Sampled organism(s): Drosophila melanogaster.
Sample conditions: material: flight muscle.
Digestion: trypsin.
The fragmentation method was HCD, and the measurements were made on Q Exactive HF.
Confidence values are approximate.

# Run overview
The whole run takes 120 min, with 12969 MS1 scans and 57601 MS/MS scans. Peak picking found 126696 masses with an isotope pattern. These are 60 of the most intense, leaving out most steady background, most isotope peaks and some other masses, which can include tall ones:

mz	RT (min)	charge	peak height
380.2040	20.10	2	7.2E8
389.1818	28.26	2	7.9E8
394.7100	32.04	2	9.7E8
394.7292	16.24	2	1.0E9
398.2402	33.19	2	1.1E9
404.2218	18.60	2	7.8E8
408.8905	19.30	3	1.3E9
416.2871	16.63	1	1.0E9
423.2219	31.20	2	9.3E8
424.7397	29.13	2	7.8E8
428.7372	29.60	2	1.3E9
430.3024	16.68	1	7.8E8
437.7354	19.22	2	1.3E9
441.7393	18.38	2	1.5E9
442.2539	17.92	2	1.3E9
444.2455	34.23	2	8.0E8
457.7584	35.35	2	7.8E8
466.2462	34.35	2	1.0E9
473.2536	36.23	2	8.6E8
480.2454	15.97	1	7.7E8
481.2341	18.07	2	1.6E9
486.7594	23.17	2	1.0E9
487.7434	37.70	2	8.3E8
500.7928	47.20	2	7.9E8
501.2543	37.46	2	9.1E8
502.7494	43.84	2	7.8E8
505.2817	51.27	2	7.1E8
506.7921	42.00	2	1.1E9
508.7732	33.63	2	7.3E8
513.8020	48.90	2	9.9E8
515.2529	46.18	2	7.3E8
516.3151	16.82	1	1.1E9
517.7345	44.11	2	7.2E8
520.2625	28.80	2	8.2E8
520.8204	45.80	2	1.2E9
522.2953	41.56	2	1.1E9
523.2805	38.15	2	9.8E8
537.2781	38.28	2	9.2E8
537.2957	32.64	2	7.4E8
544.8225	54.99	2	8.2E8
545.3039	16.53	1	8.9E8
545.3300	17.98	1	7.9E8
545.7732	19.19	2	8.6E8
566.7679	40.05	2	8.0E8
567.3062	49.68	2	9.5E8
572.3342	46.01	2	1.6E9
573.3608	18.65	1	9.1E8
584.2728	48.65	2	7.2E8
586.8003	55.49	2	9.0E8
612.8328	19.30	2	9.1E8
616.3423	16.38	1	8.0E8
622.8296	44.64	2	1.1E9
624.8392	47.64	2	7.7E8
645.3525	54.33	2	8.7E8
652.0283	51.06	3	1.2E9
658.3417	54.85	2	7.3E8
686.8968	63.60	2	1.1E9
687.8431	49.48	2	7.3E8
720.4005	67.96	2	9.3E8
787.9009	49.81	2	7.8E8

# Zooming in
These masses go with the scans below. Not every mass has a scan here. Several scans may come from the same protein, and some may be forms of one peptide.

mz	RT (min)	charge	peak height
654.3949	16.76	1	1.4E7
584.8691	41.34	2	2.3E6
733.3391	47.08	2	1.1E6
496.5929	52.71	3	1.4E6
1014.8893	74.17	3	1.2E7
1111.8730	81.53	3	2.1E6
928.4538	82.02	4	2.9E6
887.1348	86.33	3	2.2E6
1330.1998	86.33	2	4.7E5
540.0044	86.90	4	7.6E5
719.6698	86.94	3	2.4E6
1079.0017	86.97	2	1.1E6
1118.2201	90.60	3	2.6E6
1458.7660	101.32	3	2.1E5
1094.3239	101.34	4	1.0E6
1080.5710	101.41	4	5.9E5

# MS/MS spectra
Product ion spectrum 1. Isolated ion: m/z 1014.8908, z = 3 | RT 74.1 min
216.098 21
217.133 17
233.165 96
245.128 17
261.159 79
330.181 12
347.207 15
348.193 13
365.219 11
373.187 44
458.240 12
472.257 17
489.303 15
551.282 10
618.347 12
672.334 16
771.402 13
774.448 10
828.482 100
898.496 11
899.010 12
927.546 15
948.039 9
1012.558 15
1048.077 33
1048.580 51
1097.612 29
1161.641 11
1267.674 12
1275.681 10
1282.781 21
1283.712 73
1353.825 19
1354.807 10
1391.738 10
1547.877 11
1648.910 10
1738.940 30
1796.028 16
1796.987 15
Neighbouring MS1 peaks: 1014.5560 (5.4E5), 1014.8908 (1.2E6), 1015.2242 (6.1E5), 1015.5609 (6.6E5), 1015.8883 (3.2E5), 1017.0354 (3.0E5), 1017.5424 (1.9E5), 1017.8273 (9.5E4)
Assignments: 489.303 y(4), 618.347 y(5), 828.482 y(7), 927.546 y(8), 1354.807 y(12), 1796.987 y(16), 899.010 y(16)^2, 1048.580 y(19)^2, 1391.738 y(25)^2, 261.159 b(2), 348.193 b(3), 1275.681 y(23)-NH3^2, 330.181 b(3)-H2O, 458.240 b(4)-H2O, 233.165 a(2), 216.098 internal-SQ, 217.133 internal-PF-CO, 245.128 internal-PF, 373.187 internal-QPF, 472.257 internal-PFQV, 672.334 internal-PFQVAE
Sequence: FLSQPFQVAEVFTGHAGK(cm)LVPLEQTIK
Certainty: very low, 35%
Source protein: ATP synthase subunit beta, mitochondrial (ATPsynbeta, Q05825), if the peptide is right

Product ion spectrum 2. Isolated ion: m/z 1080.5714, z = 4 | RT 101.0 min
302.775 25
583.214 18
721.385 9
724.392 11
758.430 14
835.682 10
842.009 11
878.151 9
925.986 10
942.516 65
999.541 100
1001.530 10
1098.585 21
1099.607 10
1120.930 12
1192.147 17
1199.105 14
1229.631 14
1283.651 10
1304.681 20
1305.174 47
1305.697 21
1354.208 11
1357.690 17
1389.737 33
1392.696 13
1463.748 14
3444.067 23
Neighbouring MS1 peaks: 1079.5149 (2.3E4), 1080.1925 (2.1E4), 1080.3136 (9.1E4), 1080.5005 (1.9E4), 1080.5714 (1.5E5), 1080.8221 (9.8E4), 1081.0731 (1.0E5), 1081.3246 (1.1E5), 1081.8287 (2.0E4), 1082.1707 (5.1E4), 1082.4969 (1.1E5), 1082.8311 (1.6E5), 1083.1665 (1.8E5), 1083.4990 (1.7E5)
Assignments: 942.516 y(8), 999.541 y(9), 1098.585 y(10), 1229.631 y(11), 1392.696 y(12), 1304.681 b(24)^2, 1354.208 b(25)^2, 1389.737 b(26)^2, 1305.174 b(24)^2 M+1
Sequence: LVPLEQTIKGFSAILAGDYDHLPEVAFYMVGPIEEVVEK selected as M+2
Certainty: low, 60%
Source protein: ATP synthase subunit beta, mitochondrial (ATPsynbeta, Q05825), if the peptide is right

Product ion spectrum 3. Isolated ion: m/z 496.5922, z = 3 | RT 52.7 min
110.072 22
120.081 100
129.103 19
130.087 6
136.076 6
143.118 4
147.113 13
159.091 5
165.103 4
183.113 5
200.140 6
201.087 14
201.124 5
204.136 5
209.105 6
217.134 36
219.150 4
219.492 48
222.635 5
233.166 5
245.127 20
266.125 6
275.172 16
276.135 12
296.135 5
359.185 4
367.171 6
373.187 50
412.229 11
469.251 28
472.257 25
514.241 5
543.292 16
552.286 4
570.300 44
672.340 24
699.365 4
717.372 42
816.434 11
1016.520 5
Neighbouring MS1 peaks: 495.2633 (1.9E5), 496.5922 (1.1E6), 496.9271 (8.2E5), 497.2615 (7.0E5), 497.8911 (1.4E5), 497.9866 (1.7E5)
Assignments: 147.113 y(1), 204.136 y(2), 275.172 y(3), 412.229 y(4), 469.251 y(5), 570.300 y(6), 717.372 y(7), 359.185 y(7)^2, 816.434 y(8), 1016.520 y(10), 245.127 b(2), 373.187 b(3), 472.257 b(4), 543.292 b(5), 672.340 b(6), 129.103 y(1)-H2O, 130.087 y(1)-NH3, 552.286 y(6)-H2O, 699.365 y(7)-H2O, 217.134 a(2), 201.087 internal-AE, 209.105 internal-HA, 266.125 internal-GHA, 276.135 internal-FQ, 296.135 internal-TGH, 367.171 internal-TGHA, 110.072 Imm-H, 120.081 Imm-F
Sequence: PFQVAEVFTGHAGK
Certainty: very high, 99%
Source protein: ATP synthase subunit beta, mitochondrial (ATPsynbeta, Q05825)

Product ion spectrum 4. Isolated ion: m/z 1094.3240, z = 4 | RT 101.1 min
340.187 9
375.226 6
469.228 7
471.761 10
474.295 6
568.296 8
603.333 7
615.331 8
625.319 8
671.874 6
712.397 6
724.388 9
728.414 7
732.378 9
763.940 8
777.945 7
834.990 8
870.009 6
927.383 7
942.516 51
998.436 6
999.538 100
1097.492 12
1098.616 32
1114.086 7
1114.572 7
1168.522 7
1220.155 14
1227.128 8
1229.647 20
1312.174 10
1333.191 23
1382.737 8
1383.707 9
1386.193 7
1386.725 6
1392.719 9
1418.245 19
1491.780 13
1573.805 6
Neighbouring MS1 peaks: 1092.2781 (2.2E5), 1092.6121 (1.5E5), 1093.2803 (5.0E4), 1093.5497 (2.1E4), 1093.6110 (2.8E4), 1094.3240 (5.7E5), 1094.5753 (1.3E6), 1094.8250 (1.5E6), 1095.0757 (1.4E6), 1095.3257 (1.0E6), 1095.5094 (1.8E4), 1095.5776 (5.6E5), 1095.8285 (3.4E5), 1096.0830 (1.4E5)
Assignments: 375.226 y(3), 474.295 y(4), 603.333 y(5), 732.378 y(6), 942.516 y(8), 471.761 y(8)^2, 999.538 y(9), 1098.616 y(10), 1229.647 y(11), 615.331 y(11)^2, 1392.719 y(12), 777.945 b(14)^2, 870.009 b(16)^2, 1220.155 b(22)^2, 1333.191 b(24)^2, 1382.737 b(25)^2, 1418.245 b(26)^2, 1491.780 b(27)^2, 712.397 b(13)-H2O^2, 340.187 internal-PLE, 469.228 internal-PIEE, 568.296 internal-PIEEV
Sequence: LVPLEQTIK(cam)GFSAILAGDYDHLPEVAFYMVGPIEEVVEK
Certainty: very low, 25%
Source protein: ATP synthase subunit beta, mitochondrial (ATPsynbeta, Q05825), if the peptide is right

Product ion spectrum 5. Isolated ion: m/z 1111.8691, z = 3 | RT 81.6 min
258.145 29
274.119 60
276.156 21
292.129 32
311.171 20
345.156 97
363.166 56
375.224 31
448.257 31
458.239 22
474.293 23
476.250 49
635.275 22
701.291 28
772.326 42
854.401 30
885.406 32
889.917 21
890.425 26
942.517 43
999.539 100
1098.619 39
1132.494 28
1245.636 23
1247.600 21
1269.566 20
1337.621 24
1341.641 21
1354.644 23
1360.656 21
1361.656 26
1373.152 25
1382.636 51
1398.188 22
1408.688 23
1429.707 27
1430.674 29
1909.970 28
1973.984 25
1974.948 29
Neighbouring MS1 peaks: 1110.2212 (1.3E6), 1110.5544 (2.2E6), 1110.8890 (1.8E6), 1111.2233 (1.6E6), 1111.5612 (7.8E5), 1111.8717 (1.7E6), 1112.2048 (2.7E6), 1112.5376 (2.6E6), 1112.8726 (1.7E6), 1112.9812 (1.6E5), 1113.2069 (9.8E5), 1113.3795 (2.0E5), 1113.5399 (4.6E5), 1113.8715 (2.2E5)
Assignments: 276.156 y(2), 375.224 y(3), 474.293 y(4), 942.517 y(8), 999.539 y(9), 1098.619 y(10), 1245.636 y(11), 1408.688 y(12), 1337.621 y(23)^2, 1373.152 y(24)^2, 292.129 b(3), 363.166 b(4), 476.250 b(5), 854.401 b(9), 1132.494 b(11), 1269.566 b(12), 635.275 b(12)^2, 1382.636 b(13), 889.917 b(17)^2, 1430.674 b(26)^2, 258.145 y(2)-H2O, 274.119 b(3)-H2O, 345.156 b(4)-H2O, 458.239 b(5)-H2O, 448.257 a(5), 1354.644 a(13), 890.425 b(17)^2 M+1
Sequence: GFSAILAGDYDHLPEVAFYM(ox)VGPIEEVVEK and a sodium ion in place of a proton (+21.982 Da), position not fixed by the fragments
Certainty: high, 90%
Source protein: ATP synthase subunit beta, mitochondrial (ATPsynbeta, Q05825)

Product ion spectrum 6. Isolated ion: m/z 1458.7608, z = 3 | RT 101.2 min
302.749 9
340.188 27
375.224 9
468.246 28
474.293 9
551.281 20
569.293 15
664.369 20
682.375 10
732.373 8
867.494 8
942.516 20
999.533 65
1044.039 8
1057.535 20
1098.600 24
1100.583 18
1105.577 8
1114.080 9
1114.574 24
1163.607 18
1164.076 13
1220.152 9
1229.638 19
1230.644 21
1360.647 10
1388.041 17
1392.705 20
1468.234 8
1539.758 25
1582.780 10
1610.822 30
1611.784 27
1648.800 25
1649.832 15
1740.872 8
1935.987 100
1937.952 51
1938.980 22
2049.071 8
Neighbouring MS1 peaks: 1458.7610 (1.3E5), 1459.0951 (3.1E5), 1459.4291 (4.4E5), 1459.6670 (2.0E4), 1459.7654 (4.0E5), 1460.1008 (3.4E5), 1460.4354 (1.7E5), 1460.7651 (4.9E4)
Assignments: 375.224 y(3), 474.293 y(4), 732.373 y(6), 942.516 y(8), 999.533 y(9), 1098.600 y(10), 1229.638 y(11), 1392.705 y(12), 1539.758 y(13), 1610.822 y(14), 1935.987 y(17), 2049.071 y(18), 1740.872 y(31)^2, 1388.041 y(37)^3, 1163.607 b(21)^2, 1220.152 b(22)^2, 340.188 internal-PLE, 468.246 internal-PLEQ, 569.293 internal-PLEQT, 682.375 internal-PLEQTI, 1230.644 y(11) M+1
Sequence: LVPLEQTIK(cam)GFSAILAGDYDHLPEVAFYMVGPIEEVVEK
Certainty: very low, 25%
Other contenders: LVPLEQTIKGFSAILAGDYDH(cam)LPEVAFYMVGPIEEVVEK (very low, 10%)
Localization is not certain.
Source protein: ATP synthase subunit beta, mitochondrial (ATPsynbeta, Q05825), if the peptide is right

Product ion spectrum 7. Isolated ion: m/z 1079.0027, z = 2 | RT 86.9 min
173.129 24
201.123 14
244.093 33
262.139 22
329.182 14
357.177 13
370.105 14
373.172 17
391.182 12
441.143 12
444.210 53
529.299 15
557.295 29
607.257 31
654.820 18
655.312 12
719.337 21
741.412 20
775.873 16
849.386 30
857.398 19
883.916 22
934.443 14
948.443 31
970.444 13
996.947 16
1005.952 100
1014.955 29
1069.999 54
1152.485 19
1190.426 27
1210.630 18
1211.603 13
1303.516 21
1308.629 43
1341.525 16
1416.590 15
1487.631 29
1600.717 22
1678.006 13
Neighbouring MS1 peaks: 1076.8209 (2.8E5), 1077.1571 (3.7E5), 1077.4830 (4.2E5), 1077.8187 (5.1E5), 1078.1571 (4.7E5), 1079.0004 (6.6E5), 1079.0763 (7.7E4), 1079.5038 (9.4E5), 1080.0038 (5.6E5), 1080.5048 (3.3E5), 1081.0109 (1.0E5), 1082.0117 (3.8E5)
Assignments: 262.139 y(2), 391.182 y(3), 607.257 y(5), 849.386 y(7), 1190.426 y(10), 1303.516 y(11), 1416.590 y(12), 1487.631 y(13), 1600.717 y(14), 857.398 y(15)^2, 201.123 b(2), 329.182 b(3), 444.210 b(4), 557.295 b(5), 741.412 b(7), 1308.629 b(12), 373.172 y(3)-H2O, 970.444 y(17)-NH3^2, 173.129 a(2), 529.299 a(5), 1069.999 p-H2O^2, 244.093 internal-QD, 357.177 internal-LQD
Sequence: SLQDIIAILGMDELSEEDK with a calcium ion in place of two protons (+37.947 Da) (unlocalised)
Certainty: high, 90%
Source protein: ATP synthase subunit beta, mitochondrial (ATPsynbeta, Q05825)

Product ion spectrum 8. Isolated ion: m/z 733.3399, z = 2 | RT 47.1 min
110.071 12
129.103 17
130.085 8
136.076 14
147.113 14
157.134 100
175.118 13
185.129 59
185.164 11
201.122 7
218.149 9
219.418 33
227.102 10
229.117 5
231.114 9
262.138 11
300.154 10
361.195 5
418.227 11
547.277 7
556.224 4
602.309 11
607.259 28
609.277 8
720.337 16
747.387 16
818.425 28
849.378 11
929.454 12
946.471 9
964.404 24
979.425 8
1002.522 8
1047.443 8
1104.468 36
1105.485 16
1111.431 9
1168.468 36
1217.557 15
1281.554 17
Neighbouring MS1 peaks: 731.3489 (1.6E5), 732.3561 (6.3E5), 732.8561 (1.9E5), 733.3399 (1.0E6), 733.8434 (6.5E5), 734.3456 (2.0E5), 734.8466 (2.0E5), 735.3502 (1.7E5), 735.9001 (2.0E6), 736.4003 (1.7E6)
Compared with scan 7, the neutral mass is about 691.33 Da lighter. Recurring here: scan 7's y(2), y(5) and y(7).
Assignments: 147.113 y(1), 262.138 y(2), 607.259 y(5), 720.337 y(6), 849.378 y(7), 964.404 y(8), 1111.431 y(9), 556.224 y(9)^2, 1168.468 y(10), 1281.554 y(11), 185.129 b(2), 946.471 b(9), 129.103 y(1)-H2O, 130.085 y(1)-NH3, 1047.443 y(9)-CH4SO, 1104.468 y(10)-CH4SO, 1217.557 y(11)-CH4SO, 157.134 a(2), 201.122 internal-LS
Sequence: AILGM(ox)DELSEEDK
Certainty: very high, 99%
Source protein: ATP synthase subunit beta, mitochondrial (ATPsynbeta, Q05825)

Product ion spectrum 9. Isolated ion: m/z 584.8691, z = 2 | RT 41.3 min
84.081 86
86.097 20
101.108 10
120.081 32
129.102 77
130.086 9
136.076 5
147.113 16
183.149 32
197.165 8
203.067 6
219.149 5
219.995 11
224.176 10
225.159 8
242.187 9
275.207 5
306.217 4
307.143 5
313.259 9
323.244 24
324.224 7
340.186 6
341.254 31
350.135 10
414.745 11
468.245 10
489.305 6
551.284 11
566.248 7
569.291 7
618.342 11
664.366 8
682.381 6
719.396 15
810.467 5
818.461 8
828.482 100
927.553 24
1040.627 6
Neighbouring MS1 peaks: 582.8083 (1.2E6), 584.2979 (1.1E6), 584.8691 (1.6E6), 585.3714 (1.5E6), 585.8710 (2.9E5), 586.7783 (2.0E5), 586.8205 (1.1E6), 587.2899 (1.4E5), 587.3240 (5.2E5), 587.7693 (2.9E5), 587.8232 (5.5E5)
Assignments: 147.113 y(1), 489.305 y(4), 618.342 y(5), 828.482 y(7), 414.745 y(7)^2, 927.553 y(8), 1040.627 y(9), 242.187 b(2), 341.254 b(3), 129.102 y(1)-H2O, 130.086 y(1)-NH3, 810.467 y(7)-H2O, 224.176 b(2)-H2O, 225.159 b(2)-NH3, 323.244 b(3)-H2O, 324.224 b(3)-NH3, 101.108 a(1), 313.259 a(3), 340.186 internal-PLE, 468.245 internal-PLEQ, 569.291 internal-PLEQT, 682.381 internal-PLEQTI, 84.081 Imm-K-NH3, 86.097 Imm-L/I
Sequence: KLVPLEQTIK
Certainty: very high, 99%
Source protein: ATP synthase subunit beta, mitochondrial (ATPsynbeta, Q05825)

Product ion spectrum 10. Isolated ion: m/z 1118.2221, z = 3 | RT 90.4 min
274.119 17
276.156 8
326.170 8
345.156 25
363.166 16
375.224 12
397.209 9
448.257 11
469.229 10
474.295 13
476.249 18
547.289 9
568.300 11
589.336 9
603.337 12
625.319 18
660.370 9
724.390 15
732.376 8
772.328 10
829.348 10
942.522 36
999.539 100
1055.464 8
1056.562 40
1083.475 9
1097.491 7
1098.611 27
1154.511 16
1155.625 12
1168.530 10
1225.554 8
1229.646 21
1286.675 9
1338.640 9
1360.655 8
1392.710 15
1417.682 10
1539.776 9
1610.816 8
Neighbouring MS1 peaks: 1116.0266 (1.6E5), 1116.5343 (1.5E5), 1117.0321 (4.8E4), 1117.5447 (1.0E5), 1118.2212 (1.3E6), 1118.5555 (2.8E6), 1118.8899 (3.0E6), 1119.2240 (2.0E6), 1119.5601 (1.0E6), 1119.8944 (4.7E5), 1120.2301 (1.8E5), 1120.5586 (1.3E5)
Assignments: 276.156 y(2), 375.224 y(3), 474.295 y(4), 603.337 y(5), 732.376 y(6), 942.522 y(8), 999.539 y(9), 1098.611 y(10), 1229.646 y(11), 1392.710 y(12), 1539.776 y(13), 1610.816 y(14), 363.166 b(4), 476.249 b(5), 589.336 b(6), 660.370 b(7), 1417.682 b(13), 1338.640 y(23)-NH3^2, 274.119 b(3)-H2O, 345.156 b(4)-H2O, 448.257 a(5), 326.170 internal-PEV, 397.209 internal-PEVA, 469.229 internal-PIEE, 568.300 internal-PIEEV
Sequence: GFSAILAGDYDH(cam)LPEVAFYMVGPIEEVVEK
Certainty: low, 40%
Other contenders: GFSAILAGDYDHLPE(cam)VAFYMVGPIEEVVEK (very low, 20%)
Localization is not certain.
Source protein: ATP synthase subunit beta, mitochondrial (ATPsynbeta, Q05825), if the peptide is right

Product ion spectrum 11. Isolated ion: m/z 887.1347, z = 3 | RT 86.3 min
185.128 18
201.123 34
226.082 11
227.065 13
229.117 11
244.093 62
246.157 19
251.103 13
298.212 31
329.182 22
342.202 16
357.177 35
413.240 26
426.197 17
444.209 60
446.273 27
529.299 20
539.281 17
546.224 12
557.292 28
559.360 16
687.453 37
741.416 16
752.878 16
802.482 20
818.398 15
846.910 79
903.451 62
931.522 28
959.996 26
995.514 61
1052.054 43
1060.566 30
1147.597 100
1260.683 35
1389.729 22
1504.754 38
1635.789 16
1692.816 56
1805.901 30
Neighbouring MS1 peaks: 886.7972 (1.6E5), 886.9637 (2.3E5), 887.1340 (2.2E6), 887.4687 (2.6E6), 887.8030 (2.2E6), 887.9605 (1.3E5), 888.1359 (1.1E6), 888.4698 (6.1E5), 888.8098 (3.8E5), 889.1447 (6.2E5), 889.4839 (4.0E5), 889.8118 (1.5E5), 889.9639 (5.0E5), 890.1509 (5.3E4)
Against scan 7, this peptide measures about 502.39 Da heavier. Shared peaks include that scan's b(2), b(3), b(4), b(5) and b(7). Shifted by that mass: that scan's y(10) to 1692.816 (y(15) here), y(11) to 1805.901 (y(16) here).
Assignments: 246.157 y(2), 446.273 y(4), 559.360 y(5), 687.453 y(6), 802.482 y(7), 931.522 y(8), 1060.566 y(9), 1147.597 y(10), 1260.683 y(11), 1389.729 y(12), 1504.754 y(13), 752.878 y(13)^2, 1635.789 y(14), 818.398 y(14)^2, 1692.816 y(15), 846.910 y(15)^2, 1805.901 y(16), 903.451 y(16)^2, 959.996 y(17)^2, 995.514 y(18)^2, 1052.054 y(19)^2, 201.123 b(2), 329.182 b(3), 444.209 b(4), 557.292 b(5), 741.416 b(7), 426.197 b(4)-H2O, 539.281 b(5)-H2O, 529.299 a(5), 185.128 internal-IA, 229.117 internal-DI, 244.093 internal-QD, 298.212 internal-IIA, 342.202 internal-DII, 357.177 internal-LQD, 413.240 internal-DIIA
Sequence: SLQDIIAILGMDELSEEDKLTVAR
Certainty: very high, 99%
Source protein: ATP synthase subunit beta, mitochondrial (ATPsynbeta, Q05825)

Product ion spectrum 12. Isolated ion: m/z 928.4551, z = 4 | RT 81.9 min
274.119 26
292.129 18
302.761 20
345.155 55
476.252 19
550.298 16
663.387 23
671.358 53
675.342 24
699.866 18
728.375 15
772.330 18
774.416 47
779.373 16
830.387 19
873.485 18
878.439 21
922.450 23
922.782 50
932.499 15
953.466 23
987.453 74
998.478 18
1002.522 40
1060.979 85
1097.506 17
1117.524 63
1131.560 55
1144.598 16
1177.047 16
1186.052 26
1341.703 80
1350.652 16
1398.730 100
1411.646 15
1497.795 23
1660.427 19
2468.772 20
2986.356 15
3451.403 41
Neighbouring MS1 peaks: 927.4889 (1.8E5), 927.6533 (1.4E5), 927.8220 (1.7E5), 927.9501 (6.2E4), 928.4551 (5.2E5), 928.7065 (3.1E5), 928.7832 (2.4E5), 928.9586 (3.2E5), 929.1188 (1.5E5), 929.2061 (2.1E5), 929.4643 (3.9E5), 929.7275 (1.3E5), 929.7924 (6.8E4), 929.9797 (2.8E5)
Assignments: 675.342 y(5), 774.416 y(6), 873.485 y(7), 1002.522 y(8), 1131.560 y(9), 1341.703 y(11), 671.358 y(11)^2, 1398.730 y(12), 699.866 y(12)^2, 1497.795 y(13), 292.129 b(3), 476.252 b(5), 274.119 b(3)-H2O, 345.155 b(4)-H2O
Sequence: GFSAILAGDYDHLPEVAFYM(ox)VGPIEEVVEK(cam)ADR
Certainty: very low, 35%
Source protein: ATP synthase subunit beta, mitochondrial (ATPsynbeta, Q05825), if the peptide is right

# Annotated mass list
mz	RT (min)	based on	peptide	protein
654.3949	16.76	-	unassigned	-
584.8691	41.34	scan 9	KLVPLEQTIK	ATPsynbeta
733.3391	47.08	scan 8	AILGM(ox)DELSEEDK	ATPsynbeta
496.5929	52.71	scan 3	PFQVAEVFTGHAGK	ATPsynbeta
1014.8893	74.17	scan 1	FLSQPFQVAEVFTGHAGK(cm)LVPLEQTIK (only a guess)	ATPsynbeta, if the peptide is right
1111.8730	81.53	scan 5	GFSAILAGDYDHLPEVAFYM(ox)VGPIEEVVEK + a sodium ion in place of a proton (+21.982 Da) (site open)	ATPsynbeta
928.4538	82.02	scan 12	GFSAILAGDYDHLPEVAFYM(ox)VGPIEEVVEK(cam)ADR (only a guess)	ATPsynbeta, if the peptide is right
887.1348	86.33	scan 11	SLQDIIAILGMDELSEEDKLTVAR	ATPsynbeta
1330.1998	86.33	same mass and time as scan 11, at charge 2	SLQDIIAILGMDELSEEDKLTVAR	ATPsynbeta
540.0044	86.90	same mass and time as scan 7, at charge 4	SLQDIIAILGMDELSEEDK + a calcium ion in place of two protons (+37.947 Da) (site open)	ATPsynbeta
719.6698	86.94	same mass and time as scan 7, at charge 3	SLQDIIAILGMDELSEEDK + a calcium ion in place of two protons (+37.947 Da) (site open)	ATPsynbeta
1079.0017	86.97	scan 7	SLQDIIAILGMDELSEEDK + a calcium ion in place of two protons (+37.947 Da) (site open)	ATPsynbeta
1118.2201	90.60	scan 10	GFSAILAGDYDH(cam)LPEVAFYMVGPIEEVVEK (only a guess)	ATPsynbeta, if the peptide is right
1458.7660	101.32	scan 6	LVPLEQTIK(cam)GFSAILAGDYDHLPEVAFYMVGPIEEVVEK (only a guess)	ATPsynbeta, if the peptide is right
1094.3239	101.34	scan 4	LVPLEQTIK(cam)GFSAILAGDYDHLPEVAFYMVGPIEEVVEK (only a guess)	ATPsynbeta, if the peptide is right
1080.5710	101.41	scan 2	LVPLEQTIKGFSAILAGDYDHLPEVAFYMVGPIEEVVEK selected as M+2 (uncertain)	ATPsynbeta, if the peptide is right

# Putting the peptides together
- Scans 3, 5, 7, 8, 9 and 11: 6 peptides of ATP synthase subunit beta, mitochondrial (ATPsynbeta, Q05825). These scans cover residues 410-433 and 444-496 of its 505 residues. Scans 1, 2, 4, 6, 10 and 12 may belong here too.